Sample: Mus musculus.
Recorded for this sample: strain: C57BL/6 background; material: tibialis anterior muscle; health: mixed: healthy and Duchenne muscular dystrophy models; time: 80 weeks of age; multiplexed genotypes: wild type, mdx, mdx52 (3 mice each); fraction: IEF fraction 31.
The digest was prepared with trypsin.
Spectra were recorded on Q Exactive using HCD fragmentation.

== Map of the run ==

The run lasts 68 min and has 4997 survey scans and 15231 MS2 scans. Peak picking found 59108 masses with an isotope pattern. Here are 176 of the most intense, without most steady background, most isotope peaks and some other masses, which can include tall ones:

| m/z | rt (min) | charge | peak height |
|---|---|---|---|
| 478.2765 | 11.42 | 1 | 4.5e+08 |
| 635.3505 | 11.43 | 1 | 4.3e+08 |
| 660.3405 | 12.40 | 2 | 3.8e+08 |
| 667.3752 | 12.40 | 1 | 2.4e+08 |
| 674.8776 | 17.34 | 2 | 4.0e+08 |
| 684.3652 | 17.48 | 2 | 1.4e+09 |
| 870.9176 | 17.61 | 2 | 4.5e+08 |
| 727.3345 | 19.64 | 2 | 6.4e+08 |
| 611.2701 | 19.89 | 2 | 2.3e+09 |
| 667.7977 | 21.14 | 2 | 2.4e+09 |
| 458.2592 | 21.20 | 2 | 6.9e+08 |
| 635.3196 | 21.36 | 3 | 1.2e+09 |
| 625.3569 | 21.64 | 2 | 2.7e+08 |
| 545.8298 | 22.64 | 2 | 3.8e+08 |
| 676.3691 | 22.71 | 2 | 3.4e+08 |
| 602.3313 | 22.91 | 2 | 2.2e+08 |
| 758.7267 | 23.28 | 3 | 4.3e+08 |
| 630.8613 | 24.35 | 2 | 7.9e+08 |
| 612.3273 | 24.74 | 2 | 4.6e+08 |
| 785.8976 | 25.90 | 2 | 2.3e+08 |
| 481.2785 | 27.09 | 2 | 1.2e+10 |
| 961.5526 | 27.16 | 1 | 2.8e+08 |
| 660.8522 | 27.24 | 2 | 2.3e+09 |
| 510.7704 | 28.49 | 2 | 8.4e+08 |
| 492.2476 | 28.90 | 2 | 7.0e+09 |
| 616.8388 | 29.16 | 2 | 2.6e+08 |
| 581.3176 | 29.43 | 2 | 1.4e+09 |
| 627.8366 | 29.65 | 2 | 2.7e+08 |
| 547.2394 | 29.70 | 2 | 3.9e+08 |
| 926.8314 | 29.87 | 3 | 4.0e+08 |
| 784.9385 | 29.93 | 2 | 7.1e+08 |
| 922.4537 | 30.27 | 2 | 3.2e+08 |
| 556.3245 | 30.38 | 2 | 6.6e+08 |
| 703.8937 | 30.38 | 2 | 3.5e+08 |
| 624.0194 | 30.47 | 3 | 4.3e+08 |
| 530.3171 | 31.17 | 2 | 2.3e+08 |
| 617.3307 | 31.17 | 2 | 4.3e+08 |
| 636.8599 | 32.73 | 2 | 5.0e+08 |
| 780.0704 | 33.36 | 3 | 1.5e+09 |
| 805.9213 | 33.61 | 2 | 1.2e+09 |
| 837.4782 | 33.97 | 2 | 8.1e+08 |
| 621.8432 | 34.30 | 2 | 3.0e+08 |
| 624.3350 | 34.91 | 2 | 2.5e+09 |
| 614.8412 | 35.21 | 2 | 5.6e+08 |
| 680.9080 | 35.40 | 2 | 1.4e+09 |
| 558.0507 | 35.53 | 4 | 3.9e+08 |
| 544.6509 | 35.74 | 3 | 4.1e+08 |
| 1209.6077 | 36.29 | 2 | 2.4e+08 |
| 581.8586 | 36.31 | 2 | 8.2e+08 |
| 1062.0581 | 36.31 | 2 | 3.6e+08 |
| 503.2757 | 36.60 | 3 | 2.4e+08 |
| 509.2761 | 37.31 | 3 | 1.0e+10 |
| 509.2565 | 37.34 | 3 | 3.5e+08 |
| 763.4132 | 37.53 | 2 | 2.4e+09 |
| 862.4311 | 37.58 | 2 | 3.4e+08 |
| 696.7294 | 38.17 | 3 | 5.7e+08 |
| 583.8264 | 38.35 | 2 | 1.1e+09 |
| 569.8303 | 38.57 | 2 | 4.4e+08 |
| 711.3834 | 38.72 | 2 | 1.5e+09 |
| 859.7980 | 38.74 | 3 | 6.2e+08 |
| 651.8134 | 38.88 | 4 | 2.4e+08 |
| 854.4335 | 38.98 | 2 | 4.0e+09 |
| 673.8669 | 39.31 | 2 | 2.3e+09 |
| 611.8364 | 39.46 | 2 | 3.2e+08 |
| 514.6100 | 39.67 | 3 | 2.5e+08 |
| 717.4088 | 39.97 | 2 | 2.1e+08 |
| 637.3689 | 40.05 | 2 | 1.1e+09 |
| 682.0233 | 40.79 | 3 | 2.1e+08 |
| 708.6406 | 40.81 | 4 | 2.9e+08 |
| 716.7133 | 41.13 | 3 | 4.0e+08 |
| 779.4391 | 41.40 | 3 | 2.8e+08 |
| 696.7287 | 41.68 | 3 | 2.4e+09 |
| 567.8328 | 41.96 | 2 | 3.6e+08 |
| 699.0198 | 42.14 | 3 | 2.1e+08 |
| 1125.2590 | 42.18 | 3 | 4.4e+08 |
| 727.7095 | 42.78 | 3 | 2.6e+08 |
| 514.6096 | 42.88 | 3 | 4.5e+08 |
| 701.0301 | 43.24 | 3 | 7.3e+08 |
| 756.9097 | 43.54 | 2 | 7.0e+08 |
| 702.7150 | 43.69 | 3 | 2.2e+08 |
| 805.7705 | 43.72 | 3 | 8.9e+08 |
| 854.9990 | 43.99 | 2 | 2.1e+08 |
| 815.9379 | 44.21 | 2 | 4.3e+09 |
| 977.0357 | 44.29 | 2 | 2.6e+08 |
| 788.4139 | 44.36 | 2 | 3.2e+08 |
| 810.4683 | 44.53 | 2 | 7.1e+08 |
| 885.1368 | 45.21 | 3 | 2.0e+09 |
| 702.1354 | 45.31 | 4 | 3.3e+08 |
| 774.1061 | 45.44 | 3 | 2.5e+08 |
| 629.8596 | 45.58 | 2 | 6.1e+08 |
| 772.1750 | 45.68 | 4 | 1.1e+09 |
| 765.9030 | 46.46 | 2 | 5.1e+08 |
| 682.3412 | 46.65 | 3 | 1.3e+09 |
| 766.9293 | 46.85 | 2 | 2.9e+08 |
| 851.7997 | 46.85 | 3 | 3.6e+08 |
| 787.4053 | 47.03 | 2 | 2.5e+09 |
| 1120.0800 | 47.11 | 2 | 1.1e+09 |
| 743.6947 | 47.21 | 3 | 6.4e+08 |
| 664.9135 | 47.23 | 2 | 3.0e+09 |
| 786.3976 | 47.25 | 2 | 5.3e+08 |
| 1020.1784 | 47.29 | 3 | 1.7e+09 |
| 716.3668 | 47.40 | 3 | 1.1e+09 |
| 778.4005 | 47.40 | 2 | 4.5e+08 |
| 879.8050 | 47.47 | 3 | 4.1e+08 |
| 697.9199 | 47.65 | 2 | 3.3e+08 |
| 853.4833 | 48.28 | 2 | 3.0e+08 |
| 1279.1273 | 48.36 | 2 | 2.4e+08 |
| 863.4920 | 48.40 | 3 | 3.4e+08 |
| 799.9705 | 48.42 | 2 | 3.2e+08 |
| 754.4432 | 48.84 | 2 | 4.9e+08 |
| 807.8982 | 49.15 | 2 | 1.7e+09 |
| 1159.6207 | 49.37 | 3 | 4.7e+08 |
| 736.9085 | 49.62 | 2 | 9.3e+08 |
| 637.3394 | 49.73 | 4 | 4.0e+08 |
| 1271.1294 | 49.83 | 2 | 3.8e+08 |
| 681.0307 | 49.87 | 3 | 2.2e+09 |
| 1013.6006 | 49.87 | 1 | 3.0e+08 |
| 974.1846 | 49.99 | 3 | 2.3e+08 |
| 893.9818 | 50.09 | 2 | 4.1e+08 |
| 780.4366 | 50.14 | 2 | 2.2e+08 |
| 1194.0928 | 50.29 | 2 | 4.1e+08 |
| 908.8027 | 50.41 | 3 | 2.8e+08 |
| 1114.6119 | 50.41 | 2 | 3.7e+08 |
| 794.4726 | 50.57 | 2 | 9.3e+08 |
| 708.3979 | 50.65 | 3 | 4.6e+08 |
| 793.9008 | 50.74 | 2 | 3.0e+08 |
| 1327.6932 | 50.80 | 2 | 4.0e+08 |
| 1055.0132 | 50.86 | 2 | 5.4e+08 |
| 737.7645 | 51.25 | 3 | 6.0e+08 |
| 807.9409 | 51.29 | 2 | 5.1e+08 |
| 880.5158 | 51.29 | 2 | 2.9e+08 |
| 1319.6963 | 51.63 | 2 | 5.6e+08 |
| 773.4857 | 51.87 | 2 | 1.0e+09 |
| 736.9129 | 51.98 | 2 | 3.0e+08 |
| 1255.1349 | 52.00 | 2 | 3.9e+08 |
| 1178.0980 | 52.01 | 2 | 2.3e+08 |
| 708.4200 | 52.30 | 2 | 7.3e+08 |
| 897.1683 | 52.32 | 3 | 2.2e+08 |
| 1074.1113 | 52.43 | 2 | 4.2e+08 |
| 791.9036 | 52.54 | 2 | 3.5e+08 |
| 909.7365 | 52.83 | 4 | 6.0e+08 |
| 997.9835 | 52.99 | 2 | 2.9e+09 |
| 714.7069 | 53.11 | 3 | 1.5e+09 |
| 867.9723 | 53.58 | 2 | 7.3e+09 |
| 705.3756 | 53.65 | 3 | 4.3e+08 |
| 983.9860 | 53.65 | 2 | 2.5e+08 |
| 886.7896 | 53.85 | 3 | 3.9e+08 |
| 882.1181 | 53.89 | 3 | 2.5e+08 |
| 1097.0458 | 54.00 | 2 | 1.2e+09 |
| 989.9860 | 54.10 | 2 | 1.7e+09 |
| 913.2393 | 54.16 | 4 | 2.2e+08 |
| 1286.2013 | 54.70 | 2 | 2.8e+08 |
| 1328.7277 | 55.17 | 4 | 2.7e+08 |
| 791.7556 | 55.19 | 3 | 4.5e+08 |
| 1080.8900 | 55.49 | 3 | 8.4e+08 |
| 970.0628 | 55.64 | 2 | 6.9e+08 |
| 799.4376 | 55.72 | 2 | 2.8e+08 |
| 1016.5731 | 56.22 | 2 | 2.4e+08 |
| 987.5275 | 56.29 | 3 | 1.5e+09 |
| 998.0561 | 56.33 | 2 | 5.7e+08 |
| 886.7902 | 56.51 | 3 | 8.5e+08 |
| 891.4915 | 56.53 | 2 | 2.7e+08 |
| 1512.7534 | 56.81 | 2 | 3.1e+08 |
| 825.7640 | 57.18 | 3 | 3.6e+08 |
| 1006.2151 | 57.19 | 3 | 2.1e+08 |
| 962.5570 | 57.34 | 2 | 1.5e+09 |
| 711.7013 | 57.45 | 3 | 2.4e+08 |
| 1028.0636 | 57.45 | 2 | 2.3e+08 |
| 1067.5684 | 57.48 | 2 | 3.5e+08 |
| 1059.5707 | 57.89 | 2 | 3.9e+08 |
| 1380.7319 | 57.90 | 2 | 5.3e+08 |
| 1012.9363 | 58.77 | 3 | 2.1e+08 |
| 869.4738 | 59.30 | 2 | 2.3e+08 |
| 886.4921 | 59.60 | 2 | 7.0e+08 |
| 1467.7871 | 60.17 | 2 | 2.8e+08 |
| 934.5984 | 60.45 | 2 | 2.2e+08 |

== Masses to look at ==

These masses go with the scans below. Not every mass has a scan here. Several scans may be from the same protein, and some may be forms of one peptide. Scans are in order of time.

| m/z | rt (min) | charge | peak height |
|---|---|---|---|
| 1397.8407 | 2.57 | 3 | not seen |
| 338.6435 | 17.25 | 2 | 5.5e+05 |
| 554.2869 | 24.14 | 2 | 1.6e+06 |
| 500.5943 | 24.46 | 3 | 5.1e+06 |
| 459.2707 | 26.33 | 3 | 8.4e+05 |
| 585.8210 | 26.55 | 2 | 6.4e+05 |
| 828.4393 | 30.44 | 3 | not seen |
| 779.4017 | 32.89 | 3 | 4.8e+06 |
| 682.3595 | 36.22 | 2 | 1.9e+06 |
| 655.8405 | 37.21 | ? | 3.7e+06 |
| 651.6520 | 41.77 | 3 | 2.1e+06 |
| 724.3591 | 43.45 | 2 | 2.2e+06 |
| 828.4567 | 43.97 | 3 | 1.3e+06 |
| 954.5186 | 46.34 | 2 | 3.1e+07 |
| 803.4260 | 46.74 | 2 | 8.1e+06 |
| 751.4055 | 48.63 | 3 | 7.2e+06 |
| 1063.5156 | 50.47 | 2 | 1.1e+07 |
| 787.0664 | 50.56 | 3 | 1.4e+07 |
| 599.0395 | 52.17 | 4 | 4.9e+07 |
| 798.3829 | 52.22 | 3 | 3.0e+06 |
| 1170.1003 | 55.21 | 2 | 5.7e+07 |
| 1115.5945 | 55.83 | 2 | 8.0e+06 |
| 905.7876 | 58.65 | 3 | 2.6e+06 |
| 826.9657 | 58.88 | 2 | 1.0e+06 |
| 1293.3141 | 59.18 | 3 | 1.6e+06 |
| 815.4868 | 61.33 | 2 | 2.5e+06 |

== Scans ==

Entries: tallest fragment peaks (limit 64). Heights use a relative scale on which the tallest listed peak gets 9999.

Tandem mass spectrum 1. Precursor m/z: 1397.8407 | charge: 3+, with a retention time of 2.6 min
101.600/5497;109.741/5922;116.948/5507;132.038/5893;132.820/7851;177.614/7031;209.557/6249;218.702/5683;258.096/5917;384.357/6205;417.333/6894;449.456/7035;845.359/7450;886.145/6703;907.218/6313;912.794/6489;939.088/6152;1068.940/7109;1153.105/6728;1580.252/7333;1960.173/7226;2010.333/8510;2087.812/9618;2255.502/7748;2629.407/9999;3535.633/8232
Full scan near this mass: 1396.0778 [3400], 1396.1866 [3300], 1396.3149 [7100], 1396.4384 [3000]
Fragment matches: nothing assigned
Proposed peptide: unassigned

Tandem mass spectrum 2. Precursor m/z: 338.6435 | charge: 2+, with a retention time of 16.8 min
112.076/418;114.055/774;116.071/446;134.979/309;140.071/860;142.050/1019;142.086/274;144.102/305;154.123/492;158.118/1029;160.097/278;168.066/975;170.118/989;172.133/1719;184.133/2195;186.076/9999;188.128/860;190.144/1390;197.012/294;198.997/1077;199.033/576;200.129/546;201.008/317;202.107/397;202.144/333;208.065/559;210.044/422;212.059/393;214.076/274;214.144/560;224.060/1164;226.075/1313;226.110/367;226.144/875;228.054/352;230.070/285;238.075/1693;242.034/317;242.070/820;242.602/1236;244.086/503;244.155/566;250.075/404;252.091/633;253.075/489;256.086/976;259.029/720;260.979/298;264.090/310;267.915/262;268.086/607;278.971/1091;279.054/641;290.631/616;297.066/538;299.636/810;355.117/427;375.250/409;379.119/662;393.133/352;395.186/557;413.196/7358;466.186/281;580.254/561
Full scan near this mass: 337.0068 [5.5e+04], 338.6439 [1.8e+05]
Fragment matches: nothing assigned
Proposed peptide: not identified

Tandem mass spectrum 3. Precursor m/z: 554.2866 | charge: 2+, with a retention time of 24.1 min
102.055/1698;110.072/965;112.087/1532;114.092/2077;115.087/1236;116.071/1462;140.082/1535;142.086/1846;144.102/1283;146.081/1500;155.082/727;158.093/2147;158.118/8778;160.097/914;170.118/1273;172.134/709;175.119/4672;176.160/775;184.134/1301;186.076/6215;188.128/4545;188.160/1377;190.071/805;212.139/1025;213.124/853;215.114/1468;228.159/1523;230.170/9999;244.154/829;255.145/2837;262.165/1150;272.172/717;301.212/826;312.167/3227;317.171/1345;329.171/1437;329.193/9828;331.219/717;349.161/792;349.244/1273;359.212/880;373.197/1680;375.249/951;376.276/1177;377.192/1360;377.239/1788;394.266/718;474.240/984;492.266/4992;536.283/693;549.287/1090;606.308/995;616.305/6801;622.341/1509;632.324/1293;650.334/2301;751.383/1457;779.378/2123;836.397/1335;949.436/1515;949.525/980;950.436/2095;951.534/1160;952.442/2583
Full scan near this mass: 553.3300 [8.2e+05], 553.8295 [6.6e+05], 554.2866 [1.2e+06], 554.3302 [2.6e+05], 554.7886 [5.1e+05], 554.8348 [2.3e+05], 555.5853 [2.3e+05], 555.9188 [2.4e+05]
Fragment matches: {"y1": 175.119, "y2": 272.172, "y3": 329.193, "y6": 616.305, "b1": 377.239, "b2": 492.266, "b3": 549.287, "b4": 650.334, "b5": 779.378, "b6": 836.397, "y1-NH3": 158.093, "y2-NH3": 255.145, "y3-NH3": 312.167, "b4-H2O": 632.324, "a1": 349.244, "a4": 622.341, "a5": 751.383, "Imm-E": 102.055, "Imm-R-NH3": 112.087, "whole tag": 230.170}
Proposed peptide: (tmt)-FDGTEGPR (firm)

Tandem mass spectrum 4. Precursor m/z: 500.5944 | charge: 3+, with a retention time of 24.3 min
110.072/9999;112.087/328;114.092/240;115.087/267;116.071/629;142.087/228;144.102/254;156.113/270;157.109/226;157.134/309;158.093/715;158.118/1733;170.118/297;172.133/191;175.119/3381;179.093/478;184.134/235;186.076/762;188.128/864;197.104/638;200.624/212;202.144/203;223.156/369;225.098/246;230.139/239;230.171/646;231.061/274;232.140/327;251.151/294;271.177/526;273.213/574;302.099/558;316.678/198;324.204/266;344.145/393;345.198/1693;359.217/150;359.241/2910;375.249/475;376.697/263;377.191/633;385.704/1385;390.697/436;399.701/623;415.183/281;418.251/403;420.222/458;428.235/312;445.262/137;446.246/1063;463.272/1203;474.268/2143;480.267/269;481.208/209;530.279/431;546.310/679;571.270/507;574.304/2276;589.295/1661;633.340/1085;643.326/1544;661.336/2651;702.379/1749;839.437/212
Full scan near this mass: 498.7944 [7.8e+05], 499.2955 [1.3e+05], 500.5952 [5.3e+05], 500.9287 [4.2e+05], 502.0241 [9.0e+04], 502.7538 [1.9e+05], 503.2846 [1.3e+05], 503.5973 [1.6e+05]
Fragment matches: {"y1": 175.119, "y3": 359.241, "y4": 474.268, "y5": 589.295, "y6": 702.379, "y7": 839.437, "y7++": 420.222, "b1": 345.198, "b2": 446.246, "b3": 574.304, "b4": 661.336, "b5++": 399.701, "b8++": 571.270, "y1-H2O": 157.109, "y1-NH3": 158.093, "y2-NH3": 271.177, "b2-H2O": 428.235, "b4-H2O": 643.326, "b5-H2O++": 390.697, "a2": 418.251, "a3": 546.310, "a4": 633.340, "internal SH-CO": 197.104, "internal HL-CO": 223.156, "internal SH": 225.098, "internal DD": 231.061, "internal HL": 251.151, "internal DDA": 302.099, "internal LDD": 344.145, "internal LDDA": 415.183, "internal HLDD": 481.208, "Imm-H": 110.072, "Imm-R-NH3": 112.087, "whole tag": 230.171}
Proposed peptide: (tmt)-DTQSHLDDALR (fair)

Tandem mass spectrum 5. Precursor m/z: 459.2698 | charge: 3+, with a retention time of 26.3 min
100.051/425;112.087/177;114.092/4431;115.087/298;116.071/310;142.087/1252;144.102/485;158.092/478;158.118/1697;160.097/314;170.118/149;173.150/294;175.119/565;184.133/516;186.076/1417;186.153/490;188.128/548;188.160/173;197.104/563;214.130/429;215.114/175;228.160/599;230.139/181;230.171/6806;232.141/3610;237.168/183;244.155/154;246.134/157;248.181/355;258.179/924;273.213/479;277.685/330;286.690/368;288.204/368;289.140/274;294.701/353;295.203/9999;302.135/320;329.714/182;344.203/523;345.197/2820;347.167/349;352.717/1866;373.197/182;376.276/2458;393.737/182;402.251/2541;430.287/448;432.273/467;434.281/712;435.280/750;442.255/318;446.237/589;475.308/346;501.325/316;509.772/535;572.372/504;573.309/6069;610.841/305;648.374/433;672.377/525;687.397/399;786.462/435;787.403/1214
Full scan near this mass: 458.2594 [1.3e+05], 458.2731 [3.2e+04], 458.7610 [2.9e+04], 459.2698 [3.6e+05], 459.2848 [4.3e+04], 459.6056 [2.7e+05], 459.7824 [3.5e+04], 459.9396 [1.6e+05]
Fragment matches: {"y1": 376.276, "y3++": 295.203, "y4++": 352.717, "y5++": 402.251, "b1": 345.197, "b3": 573.309, "b4": 672.377, "b5": 787.403, "y2-NH3++": 258.179, "y3-NH3": 572.372, "y3-NH3++": 286.690, "y4-NH3": 687.397, "y4-NH3++": 344.203, "y5-NH3": 786.462, "y5-NH3++": 393.737, "a2": 430.287, "internal GR": 214.130, "Imm-R-NH3": 112.087, "whole tag": 230.171}
Proposed peptide: (tmt)-DLDVDGRK(tmt) (good)

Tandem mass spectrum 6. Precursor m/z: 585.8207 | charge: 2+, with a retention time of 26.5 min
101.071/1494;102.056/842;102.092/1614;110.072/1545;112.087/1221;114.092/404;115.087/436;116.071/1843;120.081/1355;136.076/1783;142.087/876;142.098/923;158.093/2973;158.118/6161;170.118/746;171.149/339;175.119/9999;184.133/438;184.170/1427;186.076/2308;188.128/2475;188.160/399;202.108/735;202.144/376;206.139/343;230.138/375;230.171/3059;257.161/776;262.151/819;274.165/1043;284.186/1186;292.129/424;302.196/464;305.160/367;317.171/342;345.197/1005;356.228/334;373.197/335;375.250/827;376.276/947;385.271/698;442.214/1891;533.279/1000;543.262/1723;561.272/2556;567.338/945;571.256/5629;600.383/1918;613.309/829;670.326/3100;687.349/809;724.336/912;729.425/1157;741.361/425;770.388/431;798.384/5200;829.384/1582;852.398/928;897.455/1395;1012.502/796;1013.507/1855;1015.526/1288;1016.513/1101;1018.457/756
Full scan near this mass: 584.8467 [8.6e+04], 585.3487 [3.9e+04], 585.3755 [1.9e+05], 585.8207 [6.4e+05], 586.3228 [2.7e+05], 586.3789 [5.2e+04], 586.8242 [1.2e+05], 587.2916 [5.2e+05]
Fragment matches: {"y1": 175.119, "y5": 600.383, "y6": 729.425, "b1": 345.197, "b2": 442.214, "b3": 571.256, "b4": 670.326, "b5": 798.384, "b6": 897.455, "y1-NH3": 158.093, "y2-NH3": 257.161, "y3-NH3": 356.228, "a3": 543.262, "a5": 770.388, "Imm-Q": 101.071, "Imm-E": 102.056, "Imm-R-NH3": 112.087, "whole tag": 230.171}
Proposed peptide: (tmt)-DD(-h2o)EVQVVR (good)

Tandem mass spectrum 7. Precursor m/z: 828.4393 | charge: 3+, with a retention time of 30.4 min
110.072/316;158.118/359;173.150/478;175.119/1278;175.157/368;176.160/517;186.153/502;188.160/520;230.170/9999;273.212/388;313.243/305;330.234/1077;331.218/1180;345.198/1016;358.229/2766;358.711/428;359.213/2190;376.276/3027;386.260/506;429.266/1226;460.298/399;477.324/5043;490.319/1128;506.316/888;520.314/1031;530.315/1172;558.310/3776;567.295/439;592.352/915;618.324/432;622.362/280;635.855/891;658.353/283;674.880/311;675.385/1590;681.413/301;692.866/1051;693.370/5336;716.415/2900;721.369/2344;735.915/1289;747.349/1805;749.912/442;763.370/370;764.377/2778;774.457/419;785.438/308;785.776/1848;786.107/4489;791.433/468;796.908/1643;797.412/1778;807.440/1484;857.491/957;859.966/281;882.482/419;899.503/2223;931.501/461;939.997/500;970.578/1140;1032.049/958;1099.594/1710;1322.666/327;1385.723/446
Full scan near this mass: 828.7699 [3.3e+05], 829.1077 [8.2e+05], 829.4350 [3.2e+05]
Fragment matches: {"y1": 376.276, "y2": 477.324, "y3": 592.352, "b1": 358.229, "b2": 429.266, "b3": 558.310, "b7++": 635.855, "b8": 1385.723, "b8++": 693.370, "b9++": 749.912, "y2-NH3": 460.298, "y4-CH4SO": 675.385, "y4-H2O": 721.369, "y5-CH4SO": 774.457, "a1": 330.234, "a3": 530.315, "whole tag": 230.170}
Proposed peptide: (tmt)-QAEPEK(tmt)EDIM(ox)VM(ox)DTK(tmt) (firm)

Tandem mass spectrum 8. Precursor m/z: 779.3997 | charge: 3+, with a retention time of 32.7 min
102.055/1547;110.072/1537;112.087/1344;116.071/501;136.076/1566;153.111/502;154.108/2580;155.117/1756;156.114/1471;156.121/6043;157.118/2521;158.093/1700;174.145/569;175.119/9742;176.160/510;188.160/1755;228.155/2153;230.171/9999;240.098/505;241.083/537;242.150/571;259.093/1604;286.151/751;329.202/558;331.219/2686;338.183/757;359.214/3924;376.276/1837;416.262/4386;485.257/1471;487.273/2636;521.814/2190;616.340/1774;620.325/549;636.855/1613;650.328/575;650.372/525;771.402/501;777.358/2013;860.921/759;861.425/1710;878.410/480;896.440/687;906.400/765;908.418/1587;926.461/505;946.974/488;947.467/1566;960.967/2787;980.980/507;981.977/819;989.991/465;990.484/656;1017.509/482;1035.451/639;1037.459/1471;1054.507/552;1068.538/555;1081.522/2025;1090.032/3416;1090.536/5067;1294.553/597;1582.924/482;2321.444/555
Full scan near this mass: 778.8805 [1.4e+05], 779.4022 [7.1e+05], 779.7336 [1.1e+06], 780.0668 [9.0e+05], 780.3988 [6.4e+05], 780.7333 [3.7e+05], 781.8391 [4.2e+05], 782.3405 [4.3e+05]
Fragment matches: {"y1": 175.119, "y3": 416.262, "y5": 616.340, "y7++": 521.814, "y9++": 650.372, "b1": 359.214, "b2": 487.273, "b3": 650.328, "b5": 908.418, "b6": 1037.459, "b8": 1294.553, "b10++": 860.921, "b11++": 896.440, "b12++": 960.967, "b13++": 1017.509, "b14++": 1081.522, "y1-NH3": 158.093, "y2-NH3": 286.151, "y14-NH3++": 980.980, "a1": 331.219, "Imm-E": 102.055, "Imm-R-NH3": 112.087, "Imm-Y": 136.076, "whole tag": 230.171}
Proposed peptide: (tmt)-EQYEEEQES(-h2o)K(tmt)AELQR (good)

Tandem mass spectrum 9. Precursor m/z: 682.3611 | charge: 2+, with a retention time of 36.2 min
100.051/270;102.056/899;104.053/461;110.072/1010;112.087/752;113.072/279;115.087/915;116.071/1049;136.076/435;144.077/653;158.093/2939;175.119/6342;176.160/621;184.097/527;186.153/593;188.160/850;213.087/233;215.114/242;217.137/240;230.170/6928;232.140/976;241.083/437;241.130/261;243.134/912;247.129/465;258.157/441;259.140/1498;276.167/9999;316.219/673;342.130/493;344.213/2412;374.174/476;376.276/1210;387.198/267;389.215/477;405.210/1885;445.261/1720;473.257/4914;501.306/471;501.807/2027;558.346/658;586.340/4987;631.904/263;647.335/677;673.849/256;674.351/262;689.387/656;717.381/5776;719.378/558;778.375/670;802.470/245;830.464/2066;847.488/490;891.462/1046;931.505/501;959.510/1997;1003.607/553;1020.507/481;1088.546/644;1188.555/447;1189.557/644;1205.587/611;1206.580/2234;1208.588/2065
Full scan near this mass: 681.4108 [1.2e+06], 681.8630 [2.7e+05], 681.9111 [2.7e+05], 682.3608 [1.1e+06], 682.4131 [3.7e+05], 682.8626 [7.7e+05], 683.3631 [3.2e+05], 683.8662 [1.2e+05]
Fragment matches: {"y1": 175.119, "y2": 276.167, "y3": 405.210, "y5": 647.335, "y6": 778.375, "y7": 891.462, "y8": 1020.507, "b1": 344.213, "b2": 473.257, "b3": 586.340, "b4": 717.381, "b5": 830.464, "b6": 959.510, "b7": 1088.546, "y1-NH3": 158.093, "y2-H2O": 258.157, "y2-NH3": 259.140, "y3-H2O": 387.198, "a1": 316.219, "a2": 445.261, "a3": 558.346, "a4": 689.387, "a5": 802.470, "precursor-NH3++": 673.849, "internal EL": 243.134, "internal ELM": 374.174, "Imm-E": 102.056, "Imm-M": 104.053, "Imm-R-NH3": 112.087, "whole tag": 230.170, "precursor-NH3++ iso1": 674.351}
Proposed peptide: (tmt)-NELMLEETR (firm)

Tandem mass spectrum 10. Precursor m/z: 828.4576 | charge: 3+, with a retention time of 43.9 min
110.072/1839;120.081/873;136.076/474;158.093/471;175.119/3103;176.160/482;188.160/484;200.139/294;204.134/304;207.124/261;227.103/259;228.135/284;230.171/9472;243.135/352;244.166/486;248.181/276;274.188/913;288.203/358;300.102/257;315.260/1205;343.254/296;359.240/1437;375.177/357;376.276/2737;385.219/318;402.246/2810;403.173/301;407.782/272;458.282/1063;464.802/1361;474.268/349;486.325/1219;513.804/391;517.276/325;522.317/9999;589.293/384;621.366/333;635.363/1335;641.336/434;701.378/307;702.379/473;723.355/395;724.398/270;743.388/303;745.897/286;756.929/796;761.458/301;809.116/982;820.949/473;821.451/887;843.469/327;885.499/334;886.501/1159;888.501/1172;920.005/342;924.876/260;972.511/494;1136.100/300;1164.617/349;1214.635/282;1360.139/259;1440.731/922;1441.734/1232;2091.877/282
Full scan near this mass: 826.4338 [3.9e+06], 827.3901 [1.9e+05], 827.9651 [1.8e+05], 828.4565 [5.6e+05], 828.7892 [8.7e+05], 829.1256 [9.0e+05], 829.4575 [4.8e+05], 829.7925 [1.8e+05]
Fragment matches: {"y1": 175.119, "y2": 288.203, "y3": 402.246, "y4": 517.276, "y7": 843.469, "y8": 972.511, "y10": 1214.635, "y12": 1440.731, "b1": 343.254, "b3++": 407.782, "b4++": 464.802, "b5++": 522.317, "b7++": 635.363, "b10++": 820.949, "y1-NH3": 158.093, "y3-NH3": 385.219, "b5-NH3++": 513.804, "a1": 315.260, "internal NL-CO": 200.139, "internal PE": 227.103, "internal NL": 228.135, "internal EL": 243.135, "internal K(tmt)NND": 701.378, "whole tag": 230.171, "b10++ iso1": 821.451, "y12 iso1": 1441.734}
Proposed peptide: (tmt)-IK(tmt)NNDPELEEVNLN(deam)NIR (firm)

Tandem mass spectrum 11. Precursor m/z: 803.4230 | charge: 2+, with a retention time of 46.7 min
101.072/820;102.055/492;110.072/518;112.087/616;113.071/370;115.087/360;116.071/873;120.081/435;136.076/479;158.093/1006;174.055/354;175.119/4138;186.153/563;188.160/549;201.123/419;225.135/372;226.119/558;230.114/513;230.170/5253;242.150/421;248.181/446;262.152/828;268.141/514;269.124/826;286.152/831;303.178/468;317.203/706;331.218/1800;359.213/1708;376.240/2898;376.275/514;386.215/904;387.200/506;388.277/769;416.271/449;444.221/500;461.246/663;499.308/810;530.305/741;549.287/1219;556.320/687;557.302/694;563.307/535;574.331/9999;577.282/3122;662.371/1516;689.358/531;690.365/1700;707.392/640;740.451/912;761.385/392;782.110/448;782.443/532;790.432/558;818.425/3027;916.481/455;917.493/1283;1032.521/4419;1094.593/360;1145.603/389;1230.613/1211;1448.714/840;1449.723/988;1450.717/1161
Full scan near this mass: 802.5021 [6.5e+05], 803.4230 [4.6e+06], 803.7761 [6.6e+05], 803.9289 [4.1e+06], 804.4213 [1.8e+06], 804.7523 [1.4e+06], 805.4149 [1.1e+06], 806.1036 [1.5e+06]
Fragment matches: {"y1": 175.119, "y2": 303.178, "y4": 461.246, "y5": 574.331, "y6": 689.358, "y8": 916.481, "b1": 359.213, "b2": 577.282, "b3": 690.365, "b4": 818.425, "b5": 917.493, "b6": 1032.521, "b7": 1145.603, "y1-NH3": 158.093, "y2-NH3": 286.152, "y3-H2O": 386.215, "y3-NH3": 387.200, "y4-NH3": 444.221, "y5-H2O": 556.320, "y5-NH3": 557.302, "y10-NH3": 1230.613, "a1": 331.218, "a2": 549.287, "a3": 662.371, "a4": 790.432, "internal TQ": 230.114, "internal LQ": 242.150, "Imm-Q": 101.072, "Imm-E": 102.055, "Imm-R-NH3": 112.087, "whole tag": 230.170}
Proposed peptide: (tmt)-EW(diox)LQVDLGTQR (good)

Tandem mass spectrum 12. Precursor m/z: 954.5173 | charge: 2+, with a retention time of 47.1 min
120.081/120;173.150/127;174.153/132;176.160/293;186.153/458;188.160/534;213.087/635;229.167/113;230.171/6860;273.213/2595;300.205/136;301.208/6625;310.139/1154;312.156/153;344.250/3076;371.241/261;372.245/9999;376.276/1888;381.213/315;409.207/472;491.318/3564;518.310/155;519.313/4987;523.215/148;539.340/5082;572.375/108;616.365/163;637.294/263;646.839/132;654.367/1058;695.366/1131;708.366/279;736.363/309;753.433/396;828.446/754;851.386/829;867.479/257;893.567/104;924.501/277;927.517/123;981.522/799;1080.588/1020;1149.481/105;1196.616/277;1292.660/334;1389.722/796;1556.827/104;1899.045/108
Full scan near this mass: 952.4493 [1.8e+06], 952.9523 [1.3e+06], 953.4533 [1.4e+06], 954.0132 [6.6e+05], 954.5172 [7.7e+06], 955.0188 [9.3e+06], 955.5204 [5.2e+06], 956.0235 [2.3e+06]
Fragment matches: {"y1": 376.276, "y2": 539.340, "y3": 654.367, "y4": 753.433, "y5": 867.479, "y6": 924.501, "y7": 981.522, "y8": 1080.588, "y10": 1292.660, "y10++": 646.839, "y11": 1389.722, "y11++": 695.366, "b1": 301.208, "b2": 372.245, "b3": 519.313, "b4": 616.365, "b6": 828.446, "b7": 927.517, "a1": 273.213, "a2": 344.250, "a3": 491.318, "internal PD": 213.087, "internal PPD": 310.139, "internal PDV": 312.156, "internal PPDV": 409.207, "Imm-F": 120.081, "whole tag": 230.171}
Proposed peptide: (tmt)-AAFPPDVGGNVDYK(tmt) (firm)

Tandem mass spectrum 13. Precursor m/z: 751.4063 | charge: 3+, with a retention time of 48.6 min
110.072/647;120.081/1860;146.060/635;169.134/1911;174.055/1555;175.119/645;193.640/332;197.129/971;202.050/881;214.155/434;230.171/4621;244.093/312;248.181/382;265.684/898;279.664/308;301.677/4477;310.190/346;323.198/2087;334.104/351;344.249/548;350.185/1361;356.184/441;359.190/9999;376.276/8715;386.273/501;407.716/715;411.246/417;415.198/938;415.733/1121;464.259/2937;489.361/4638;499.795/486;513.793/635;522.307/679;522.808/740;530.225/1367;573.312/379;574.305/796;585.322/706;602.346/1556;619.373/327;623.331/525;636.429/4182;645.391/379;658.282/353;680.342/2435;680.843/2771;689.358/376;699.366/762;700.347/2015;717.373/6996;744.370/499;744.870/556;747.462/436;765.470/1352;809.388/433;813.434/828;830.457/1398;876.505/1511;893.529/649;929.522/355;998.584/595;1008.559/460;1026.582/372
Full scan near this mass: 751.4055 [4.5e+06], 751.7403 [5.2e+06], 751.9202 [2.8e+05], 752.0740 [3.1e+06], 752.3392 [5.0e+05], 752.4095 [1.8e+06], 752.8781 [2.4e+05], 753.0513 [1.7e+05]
Fragment matches: {"y1": 376.276, "y2": 489.361, "y3": 636.429, "y4": 765.470, "y5": 893.529, "y6": 1008.559, "b1": 386.273, "b1++": 193.640, "b3": 602.346, "b3++": 301.677, "b4": 717.373, "b4++": 359.190, "b5": 830.457, "b5++": 415.733, "b6++": 464.259, "b7": 1026.582, "b7++": 513.793, "b9++": 680.342, "b10++": 744.370, "y4-H2O": 747.462, "y5-NH3": 876.505, "b3-NH3": 585.322, "b4-H2O": 699.366, "b4-NH3": 700.347, "b4-H2O++": 350.185, "b5-NH3": 813.434, "a7": 998.584, "internal PV-CO": 169.134, "internal PV": 197.129, "internal DQ": 244.093, "internal W(diox)D": 334.104, "internal PVW(diox)": 415.198, "internal PVW(diox)D": 530.225, "internal PVW(diox)DQ": 658.282, "Imm-F": 120.081, "whole tag": 230.171, "b9++ iso1": 680.843, "b10++ iso1": 744.870}
Proposed peptide: (tmt)-RTDDIPVW(diox)DQEFLK(tmt) (good)

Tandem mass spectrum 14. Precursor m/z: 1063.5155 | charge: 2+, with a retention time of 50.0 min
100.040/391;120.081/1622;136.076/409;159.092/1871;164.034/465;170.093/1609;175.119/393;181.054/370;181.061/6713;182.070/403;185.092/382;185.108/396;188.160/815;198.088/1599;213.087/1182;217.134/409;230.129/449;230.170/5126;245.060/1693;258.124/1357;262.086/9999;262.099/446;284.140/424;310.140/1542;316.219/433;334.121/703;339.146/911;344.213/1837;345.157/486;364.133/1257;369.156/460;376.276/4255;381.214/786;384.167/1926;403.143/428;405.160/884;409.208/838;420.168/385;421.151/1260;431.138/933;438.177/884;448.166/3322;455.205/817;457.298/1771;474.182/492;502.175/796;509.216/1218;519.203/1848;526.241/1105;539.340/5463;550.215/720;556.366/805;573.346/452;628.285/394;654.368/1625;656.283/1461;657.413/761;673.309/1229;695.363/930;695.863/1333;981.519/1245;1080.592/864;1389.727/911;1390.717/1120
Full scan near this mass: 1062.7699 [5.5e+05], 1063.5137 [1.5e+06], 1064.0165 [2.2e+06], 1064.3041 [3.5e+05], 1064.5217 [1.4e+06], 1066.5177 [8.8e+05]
Relative to scan 12, this peptide measures about 218.00 Da heavier. Shared peaks include that scan's y1, y2, y3, y7, y8, y11 and y11++. Moved by the same mass: that scan's b1 to 519.203 (b4 here).
Fragment matches: {"y1": 376.276, "y2": 539.340, "y3": 654.368, "y7": 981.519, "y8": 1080.592, "y11": 1389.727, "y11++": 695.363, "b2": 262.086, "b3": 448.166, "b4": 519.203, "b2-CH4SO": 198.088, "b2-NH3": 245.060, "b3-CH4SO": 384.167, "b3-NH3": 431.138, "b4-CH4SO": 455.205, "b4-NH3": 502.175, "b5-CH4SO": 526.241, "b6-CH4SO": 673.309, "a3": 420.168, "internal PD-CO": 185.092, "internal PD": 213.087, "internal WA-CO": 230.129, "internal WA": 258.124, "internal PPD": 310.140, "internal M(ox)W": 334.121, "internal M(ox)WA": 405.160, "internal PPDV": 409.208, "Imm-F": 120.081, "Imm-Y": 136.076, "Imm-W": 159.092, "whole tag": 230.170, "y11++ iso1": 695.863}
Proposed peptide: NM(ox)WAAFPPDVGGNVDYK(tmt) (firm)

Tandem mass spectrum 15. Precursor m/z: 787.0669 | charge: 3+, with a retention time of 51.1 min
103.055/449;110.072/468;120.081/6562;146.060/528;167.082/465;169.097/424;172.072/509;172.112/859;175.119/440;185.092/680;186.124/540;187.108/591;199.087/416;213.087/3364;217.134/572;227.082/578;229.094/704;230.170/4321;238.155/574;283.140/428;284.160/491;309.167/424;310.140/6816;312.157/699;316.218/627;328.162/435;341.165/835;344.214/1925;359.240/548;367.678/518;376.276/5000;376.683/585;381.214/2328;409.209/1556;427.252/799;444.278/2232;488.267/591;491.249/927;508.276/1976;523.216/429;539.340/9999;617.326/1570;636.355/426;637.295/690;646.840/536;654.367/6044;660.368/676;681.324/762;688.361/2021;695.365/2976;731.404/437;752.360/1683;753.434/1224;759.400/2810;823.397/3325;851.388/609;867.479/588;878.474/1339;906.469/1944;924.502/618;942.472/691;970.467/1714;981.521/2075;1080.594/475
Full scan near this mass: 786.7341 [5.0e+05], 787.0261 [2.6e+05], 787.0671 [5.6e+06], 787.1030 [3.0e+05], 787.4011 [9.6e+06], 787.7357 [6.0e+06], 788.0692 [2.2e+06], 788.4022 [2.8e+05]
Relative to scan 14, the neutral mass is about 233.16 Da heavier. The peaks in common include that scan's y1, y2, y3, y7, y8 and y11++. Shifted by that mass: scan 14's b3 to 681.324, b4 to 752.360.
Fragment matches: {"y1": 376.276, "y2": 539.340, "y3": 654.367, "y4": 753.434, "y5": 867.479, "y6": 924.502, "y7": 981.521, "y8": 1080.594, "y10++": 646.840, "y11++": 695.365, "b1": 344.214, "b2": 491.249, "b3": 681.324, "b4": 752.360, "b5": 823.397, "b6": 970.467, "y3-H2O": 636.355, "b2-CH4SO": 427.252, "b3-CH4SO": 617.326, "b4-CH4SO": 688.361, "b5-CH4SO": 759.400, "b6-CH4SO": 906.469, "a1": 316.218, "a6": 942.472, "internal GN": 172.072, "internal PD-CO": 185.092, "internal PD": 213.087, "internal GGN": 229.094, "internal PPD": 310.140, "internal PDV": 312.157, "internal VGGN": 328.162, "internal PPDV": 409.209, "Imm-F": 120.081, "whole tag": 230.170}
Proposed peptide: (tmt)-NM(ox)W(kyn)AAFPPDVGGNVDYK(tmt) (good)

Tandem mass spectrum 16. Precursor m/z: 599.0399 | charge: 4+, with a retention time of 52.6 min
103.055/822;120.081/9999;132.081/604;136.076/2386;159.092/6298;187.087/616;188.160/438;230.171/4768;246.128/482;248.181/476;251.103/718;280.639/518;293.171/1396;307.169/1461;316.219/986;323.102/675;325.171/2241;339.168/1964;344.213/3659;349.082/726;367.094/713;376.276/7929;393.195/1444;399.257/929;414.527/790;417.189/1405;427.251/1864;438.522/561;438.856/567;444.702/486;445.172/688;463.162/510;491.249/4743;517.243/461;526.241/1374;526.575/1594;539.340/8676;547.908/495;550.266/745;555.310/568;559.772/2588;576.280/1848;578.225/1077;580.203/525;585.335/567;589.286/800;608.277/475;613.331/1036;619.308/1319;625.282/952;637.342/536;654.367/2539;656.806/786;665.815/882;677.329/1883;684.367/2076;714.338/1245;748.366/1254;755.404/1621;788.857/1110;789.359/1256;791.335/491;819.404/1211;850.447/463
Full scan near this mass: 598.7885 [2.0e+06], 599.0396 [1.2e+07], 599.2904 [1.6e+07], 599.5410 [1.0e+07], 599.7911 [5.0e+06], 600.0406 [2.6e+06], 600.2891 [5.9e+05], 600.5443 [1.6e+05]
Compared with scan 15, this peptide measures about 33.95 Da heavier. Shared peaks include scan 15's b1, b2, y1 and y2.
Fragment matches: {"y1": 376.276, "y2": 539.340, "y8++": 559.772, "y10++": 665.815, "y11++": 714.338, "b1": 344.213, "b2": 491.249, "b3": 677.329, "b4": 748.366, "b5": 819.404, "y5-NH3++": 444.702, "y9-H2O++": 608.277, "y10-H2O++": 656.806, "b2-CH4SO": 427.251, "b3-CH4SO": 613.331, "b4-CH4SO": 684.367, "b5-CH4SO": 755.404, "a1": 316.219, "internal NVD(ca)": 367.094, "Imm-F": 120.081, "Imm-Y": 136.076, "Imm-W": 159.092, "whole tag": 230.171}
Proposed peptide: (tmt)-NM(ox)WAAFPPDVGGNVDYK(tmt) with a calcium ion in place of two protons (+37.947 Da); the site is not settled (good)

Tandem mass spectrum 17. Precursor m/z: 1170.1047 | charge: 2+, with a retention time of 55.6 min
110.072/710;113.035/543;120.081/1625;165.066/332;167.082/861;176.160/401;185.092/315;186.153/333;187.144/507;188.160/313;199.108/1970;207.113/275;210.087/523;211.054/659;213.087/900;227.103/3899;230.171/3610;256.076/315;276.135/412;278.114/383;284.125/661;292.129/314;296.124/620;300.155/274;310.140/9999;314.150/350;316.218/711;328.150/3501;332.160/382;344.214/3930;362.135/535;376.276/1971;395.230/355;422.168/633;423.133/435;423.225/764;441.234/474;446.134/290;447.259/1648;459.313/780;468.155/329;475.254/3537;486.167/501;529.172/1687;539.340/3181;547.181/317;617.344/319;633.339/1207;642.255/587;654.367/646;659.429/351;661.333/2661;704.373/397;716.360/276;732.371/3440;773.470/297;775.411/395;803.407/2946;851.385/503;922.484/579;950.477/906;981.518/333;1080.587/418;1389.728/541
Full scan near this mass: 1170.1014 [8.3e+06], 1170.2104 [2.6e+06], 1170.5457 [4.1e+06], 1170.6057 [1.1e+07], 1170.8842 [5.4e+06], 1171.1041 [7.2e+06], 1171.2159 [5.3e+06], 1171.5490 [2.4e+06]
Against scan 14, this peptide measures about 213.18 Da heavier. Recurring here: that scan's y1, y2, y3, y7, y8 and y11. Shifted by that mass: that scan's b2 to 475.254, b3 to 661.333, b4 to 732.371.
Fragment matches: {"y1": 376.276, "y2": 539.340, "y3": 654.367, "y7": 981.518, "y8": 1080.587, "y11": 1389.728, "b1": 344.214, "b2": 475.254, "b3": 661.333, "b4": 732.371, "b5": 803.407, "b6": 950.477, "a1": 316.218, "a2": 447.259, "a3": 633.339, "a4": 704.373, "a5": 775.411, "a6": 922.484, "internal PD-CO": 185.092, "internal PD": 213.087, "internal PPD": 310.140, "Imm-F": 120.081, "whole tag": 230.171}
Proposed peptide: (tmt)-NMWAAFPPDVGGNVDYK(tmt) (firm)

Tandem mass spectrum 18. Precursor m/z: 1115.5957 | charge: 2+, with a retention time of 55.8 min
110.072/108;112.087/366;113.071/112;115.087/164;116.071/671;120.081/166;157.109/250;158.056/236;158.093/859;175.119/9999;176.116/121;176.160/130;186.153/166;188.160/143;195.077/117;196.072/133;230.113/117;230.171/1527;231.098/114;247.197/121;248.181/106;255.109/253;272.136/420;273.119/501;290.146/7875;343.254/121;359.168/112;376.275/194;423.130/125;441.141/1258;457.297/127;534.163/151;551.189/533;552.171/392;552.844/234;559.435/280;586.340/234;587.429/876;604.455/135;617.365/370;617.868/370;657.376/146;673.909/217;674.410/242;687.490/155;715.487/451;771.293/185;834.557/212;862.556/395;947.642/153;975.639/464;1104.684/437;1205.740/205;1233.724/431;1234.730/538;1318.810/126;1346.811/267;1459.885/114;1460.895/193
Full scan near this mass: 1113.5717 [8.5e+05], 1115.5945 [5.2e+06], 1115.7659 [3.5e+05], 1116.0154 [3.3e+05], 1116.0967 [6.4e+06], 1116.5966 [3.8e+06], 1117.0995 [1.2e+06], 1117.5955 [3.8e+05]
Fragment matches: {"y1": 175.119, "y2": 290.146, "y3": 441.141, "y6": 771.293, "b1": 587.429, "b2": 715.487, "b3": 862.556, "b4": 975.639, "b5": 1104.684, "b6": 1233.724, "b7": 1346.811, "b7++": 673.909, "b8": 1459.885, "y1-H2O": 157.109, "y1-NH3": 158.093, "y2-H2O": 272.136, "y2-NH3": 273.119, "y3-H2O": 423.130, "y4-H2O": 551.189, "y4-NH3": 552.171, "a1": 559.435, "a2": 687.490, "a3": 834.557, "a4": 947.642, "a7": 1318.810, "internal TQ": 230.113, "Imm-R-NH3": 112.087, "Imm-F": 120.081, "whole tag": 230.171, "b7++ iso1": 674.410, "b6 iso1": 1234.730, "b8 iso1": 1460.895}
Proposed peptide: (tmt)-K(tmt)QFLEELLTTQC(triox)DR (good)

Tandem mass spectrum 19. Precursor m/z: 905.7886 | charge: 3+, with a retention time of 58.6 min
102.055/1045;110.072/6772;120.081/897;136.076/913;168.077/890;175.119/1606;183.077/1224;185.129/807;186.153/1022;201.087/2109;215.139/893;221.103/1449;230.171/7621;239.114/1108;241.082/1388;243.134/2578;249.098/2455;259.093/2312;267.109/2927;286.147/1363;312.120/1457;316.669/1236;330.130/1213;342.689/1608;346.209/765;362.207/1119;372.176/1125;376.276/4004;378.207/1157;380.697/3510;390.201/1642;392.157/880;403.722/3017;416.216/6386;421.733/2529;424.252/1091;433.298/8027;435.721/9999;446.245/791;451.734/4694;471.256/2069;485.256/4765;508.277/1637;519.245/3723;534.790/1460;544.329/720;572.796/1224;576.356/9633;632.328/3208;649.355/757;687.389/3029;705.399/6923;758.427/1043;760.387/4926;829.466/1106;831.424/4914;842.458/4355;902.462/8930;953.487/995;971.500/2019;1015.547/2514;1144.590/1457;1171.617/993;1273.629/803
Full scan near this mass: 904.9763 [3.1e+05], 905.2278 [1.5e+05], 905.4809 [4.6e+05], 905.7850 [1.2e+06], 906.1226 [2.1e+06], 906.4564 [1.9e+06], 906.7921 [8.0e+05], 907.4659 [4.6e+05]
Fragment matches: {"y1": 376.276, "y2": 433.298, "y3": 576.356, "y4": 705.399, "y5": 842.458, "y5++": 421.733, "y6": 971.500, "y8": 1171.617, "b1": 390.201, "b2": 519.245, "b3": 632.328, "b4": 760.387, "b5": 831.424, "b6": 902.462, "b7": 1015.547, "b8": 1144.590, "b9": 1273.629, "y4-H2O": 687.389, "y6-H2O": 953.487, "a1": 362.207, "internal EA-H2O": 183.077, "internal AL": 185.129, "internal EA": 201.087, "internal EL-CO": 215.139, "internal EH-CO": 239.114, "internal EE-H2O": 241.082, "internal EL": 243.134, "internal EH-H2O": 249.098, "internal EE": 259.093, "internal EH": 267.109, "internal EEA-H2O": 312.120, "internal EEA": 330.130, "internal LEE": 372.176, "Imm-E": 102.055, "Imm-H": 110.072, "whole tag": 230.171}
Proposed peptide: (tmt)-C(cam)ELQAALEEAEASLEHEE(me)GK(tmt) (tentative); else (tmt)-C(cam)EIQAALEEAEASLEHEE(me)GK(tmt) (tentative)
Leucine and isoleucine cannot be told apart here.

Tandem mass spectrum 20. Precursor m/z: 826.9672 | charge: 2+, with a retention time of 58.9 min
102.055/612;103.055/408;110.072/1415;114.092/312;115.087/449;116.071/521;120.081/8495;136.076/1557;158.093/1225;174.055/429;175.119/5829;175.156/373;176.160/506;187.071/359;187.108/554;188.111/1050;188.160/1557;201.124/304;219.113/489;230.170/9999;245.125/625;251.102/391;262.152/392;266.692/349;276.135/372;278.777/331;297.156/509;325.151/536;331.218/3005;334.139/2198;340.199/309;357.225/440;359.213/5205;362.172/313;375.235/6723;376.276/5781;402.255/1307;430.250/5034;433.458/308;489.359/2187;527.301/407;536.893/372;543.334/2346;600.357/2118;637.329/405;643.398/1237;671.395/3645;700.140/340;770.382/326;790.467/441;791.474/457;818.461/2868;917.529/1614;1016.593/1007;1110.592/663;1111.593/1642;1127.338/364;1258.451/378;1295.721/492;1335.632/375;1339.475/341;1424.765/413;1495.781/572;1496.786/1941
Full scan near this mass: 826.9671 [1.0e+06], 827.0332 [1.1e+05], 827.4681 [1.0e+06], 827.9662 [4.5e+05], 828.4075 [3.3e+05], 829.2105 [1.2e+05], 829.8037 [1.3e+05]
Fragment matches: {"y1": 175.119, "y2": 262.152, "y3": 375.235, "y5": 637.329, "y10": 1110.592, "b1": 359.213, "b2": 430.250, "b3": 543.334, "b4": 600.357, "b5": 671.395, "b6": 818.461, "b7": 917.529, "b8": 1016.593, "y1-NH3": 158.093, "y2-NH3": 245.125, "y3-H2O": 357.225, "a1": 331.218, "a2": 402.255, "a5": 643.398, "a6": 790.467, "internal IS": 201.124, "internal AF": 219.113, "internal GAF": 276.135, "internal VFD": 362.172, "Imm-E": 102.055, "Imm-F": 120.081, "whole tag": 230.170}
Proposed peptide: (tmt)-EALGAFVVFDISR (firm)

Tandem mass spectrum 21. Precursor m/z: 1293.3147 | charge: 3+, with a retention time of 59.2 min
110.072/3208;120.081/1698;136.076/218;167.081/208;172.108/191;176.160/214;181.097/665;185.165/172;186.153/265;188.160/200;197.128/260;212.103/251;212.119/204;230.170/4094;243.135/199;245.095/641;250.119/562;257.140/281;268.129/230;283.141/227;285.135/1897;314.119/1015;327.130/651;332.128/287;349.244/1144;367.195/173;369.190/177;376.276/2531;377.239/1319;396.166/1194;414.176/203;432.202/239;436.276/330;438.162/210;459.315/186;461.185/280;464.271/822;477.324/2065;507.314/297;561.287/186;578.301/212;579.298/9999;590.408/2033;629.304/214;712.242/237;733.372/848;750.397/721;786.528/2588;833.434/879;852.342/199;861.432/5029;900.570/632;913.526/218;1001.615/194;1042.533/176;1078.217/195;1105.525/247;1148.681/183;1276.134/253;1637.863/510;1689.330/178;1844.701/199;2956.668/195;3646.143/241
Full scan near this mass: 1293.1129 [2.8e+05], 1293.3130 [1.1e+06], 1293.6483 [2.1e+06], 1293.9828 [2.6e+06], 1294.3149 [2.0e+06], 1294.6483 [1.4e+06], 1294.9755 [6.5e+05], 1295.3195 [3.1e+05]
Fragment matches: {"y1": 376.276, "y2": 477.324, "y3": 590.408, "y5": 786.528, "y6": 900.570, "y7": 1001.615, "y8": 1148.681, "y12": 1637.863, "b1": 377.239, "b2": 464.271, "b3": 579.298, "b5": 733.372, "b6": 861.432, "b8": 1105.525, "y2-H2O": 459.315, "b3-H2O": 561.287, "a1": 349.244, "a2": 436.276, "a6": 833.434, "internal PV": 197.128, "internal PN": 212.103, "internal LE": 243.135, "internal PM(ox)": 245.095, "internal FH-CO": 257.140, "internal PGQ": 283.141, "internal FH": 285.135, "internal PM(ox)S-H2O": 314.119, "internal PND": 327.130, "internal PM(ox)S": 332.128, "internal EFH-H2O": 396.166, "internal EFH": 414.176, "internal FHF": 432.202, "Imm-H": 110.072, "Imm-F": 120.081, "Imm-Y": 136.076, "whole tag": 230.170}
Proposed peptide: (tmt)-FSDPGQPM(ox)SFVLEFHFEPNDYFTNPVLTK(tmt) (firm)

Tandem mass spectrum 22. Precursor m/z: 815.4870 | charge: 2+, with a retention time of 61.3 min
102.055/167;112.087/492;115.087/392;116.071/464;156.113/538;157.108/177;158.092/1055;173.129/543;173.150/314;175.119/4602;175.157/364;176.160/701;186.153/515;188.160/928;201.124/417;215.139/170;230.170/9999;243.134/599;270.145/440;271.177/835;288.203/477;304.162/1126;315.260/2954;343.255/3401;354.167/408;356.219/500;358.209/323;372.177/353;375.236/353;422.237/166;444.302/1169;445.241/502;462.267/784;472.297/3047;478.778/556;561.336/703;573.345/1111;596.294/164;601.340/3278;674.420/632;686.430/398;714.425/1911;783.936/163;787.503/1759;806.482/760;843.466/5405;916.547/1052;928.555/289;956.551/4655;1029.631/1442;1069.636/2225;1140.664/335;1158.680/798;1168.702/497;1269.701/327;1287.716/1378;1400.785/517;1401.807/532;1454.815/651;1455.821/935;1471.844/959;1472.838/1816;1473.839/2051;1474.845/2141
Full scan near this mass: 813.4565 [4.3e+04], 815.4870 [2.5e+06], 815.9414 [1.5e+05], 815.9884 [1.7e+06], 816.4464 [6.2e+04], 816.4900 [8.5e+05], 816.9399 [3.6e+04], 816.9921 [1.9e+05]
Fragment matches: {"y1": 175.119, "y2": 288.203, "y3": 375.236, "y4": 462.267, "y5": 561.336, "y6": 674.420, "y7": 787.503, "y8": 916.547, "y9": 1029.631, "y10": 1158.680, "y11": 1287.716, "b1": 343.255, "b2": 472.297, "b3": 601.340, "b4": 714.425, "b5": 843.466, "b6": 956.551, "b7": 1069.636, "b8": 1168.702, "y1-H2O": 157.108, "y1-NH3": 158.092, "y2-NH3": 271.177, "y3-NH3": 358.209, "y4-NH3": 445.241, "y10-H2O": 1140.664, "y11-H2O": 1269.701, "a1": 315.260, "a2": 444.302, "a3": 573.345, "a4": 686.430, "a6": 928.555, "precursor-H2O++": 806.482, "internal SL-CO": 173.129, "internal SL": 201.124, "internal EL-CO": 215.139, "internal EL": 243.134, "internal EEL-H2O": 354.167, "internal LEL": 356.219, "internal EEL": 372.177, "Imm-E": 102.055, "Imm-R-NH3": 112.087, "whole tag": 230.170}
Proposed peptide: (tmt)-LEELELLVSSLR (firm)

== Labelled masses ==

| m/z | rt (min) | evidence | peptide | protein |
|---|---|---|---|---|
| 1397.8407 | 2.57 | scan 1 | no label | - |
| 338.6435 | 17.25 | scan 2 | no label | - |
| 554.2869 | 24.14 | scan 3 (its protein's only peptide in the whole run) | (tmt)-FDGTEGPR | Larp1 (rests on one peptide) |
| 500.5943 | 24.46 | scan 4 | (tmt)-DTQSHLDDALR (uncertain) | - |
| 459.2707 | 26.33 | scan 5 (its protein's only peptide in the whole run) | (tmt)-DLDVDGRK(tmt) | Pctp (rests on one peptide) |
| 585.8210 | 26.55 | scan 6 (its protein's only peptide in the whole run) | (tmt)-DD(-h2o)EVQVVR | Rpl26 (rests on one peptide) |
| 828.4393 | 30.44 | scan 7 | (tmt)-QAEPEK(tmt)EDIM(ox)VM(ox)DTK(tmt) | Itpr1 |
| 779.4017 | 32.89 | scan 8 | (tmt)-EQYEEEQES(-h2o)K(tmt)AELQR | Myh2 |
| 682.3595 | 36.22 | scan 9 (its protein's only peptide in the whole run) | (tmt)-NELMLEETR | Dcaf6 (rests on one peptide) |
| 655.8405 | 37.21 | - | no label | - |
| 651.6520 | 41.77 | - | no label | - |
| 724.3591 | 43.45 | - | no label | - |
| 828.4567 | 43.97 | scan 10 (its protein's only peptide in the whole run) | (tmt)-IK(tmt)NNDPELEEVNLN(deam)NIR | Tmod1 (rests on one peptide) |
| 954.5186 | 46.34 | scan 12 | (tmt)-AAFPPDVGGNVDYK(tmt) | Myl11 |
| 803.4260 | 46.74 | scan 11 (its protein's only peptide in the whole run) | (tmt)-EW(diox)LQVDLGTQR | Mfge8 (rests on one peptide) |
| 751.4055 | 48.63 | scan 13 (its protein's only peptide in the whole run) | (tmt)-RTDDIPVW(diox)DQEFLK(tmt) | Skp1 (rests on one peptide) |
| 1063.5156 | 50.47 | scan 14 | NM(ox)WAAFPPDVGGNVDYK(tmt) | Myl11 |
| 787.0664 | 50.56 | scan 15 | (tmt)-NM(ox)W(kyn)AAFPPDVGGNVDYK(tmt) | Myl11 |
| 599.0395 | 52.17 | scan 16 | (tmt)-NM(ox)WAAFPPDVGGNVDYK(tmt) with a calcium ion in place of two protons (+37.947 Da) (unlocalised) | Myl11 |
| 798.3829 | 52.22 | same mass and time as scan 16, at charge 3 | (tmt)-NM(ox)WAAFPPDVGGNVDYK(tmt) with a calcium ion in place of two protons (+37.947 Da); the site is not settled | Myl11 |
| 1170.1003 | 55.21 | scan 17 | (tmt)-NMWAAFPPDVGGNVDYK(tmt) | Myl11 |
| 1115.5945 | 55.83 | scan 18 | (tmt)-K(tmt)QFLEELLTTQC(triox)DR | Myl11 |
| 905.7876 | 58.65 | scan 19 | (tmt)-C(cam)ELQAALEEAEASLEHEE(me)GK(tmt) (I or L uncertain) | Myh2 (or a close relative) |
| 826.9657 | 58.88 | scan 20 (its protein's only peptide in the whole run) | (tmt)-EALGAFVVFDISR | Rab32 (rests on one peptide) |
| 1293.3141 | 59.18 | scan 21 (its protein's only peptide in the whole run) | (tmt)-FSDPGQPM(ox)SFVLEFHFEPNDYFTNPVLTK(tmt) | Nap1l4 (rests on one peptide) |
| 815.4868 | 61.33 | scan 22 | (tmt)-LEELELLVSSLR | Tnc |

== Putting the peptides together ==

- Scans 8 and 19: 2 peptides of Myosin-2 (Myh2, G3UW82). These scans cover residues 1352-1366 and 1545-1564 of its 1942 residues. 1 of the peptides could also come from a close relative.
- Scans 12, 14, 15, 16, 17 and 18: 3 peptides of Myosin regulatory light chain 11 (Myl11, P97457). These scans cover residues 117-130 and 138-154 of its 169 residues.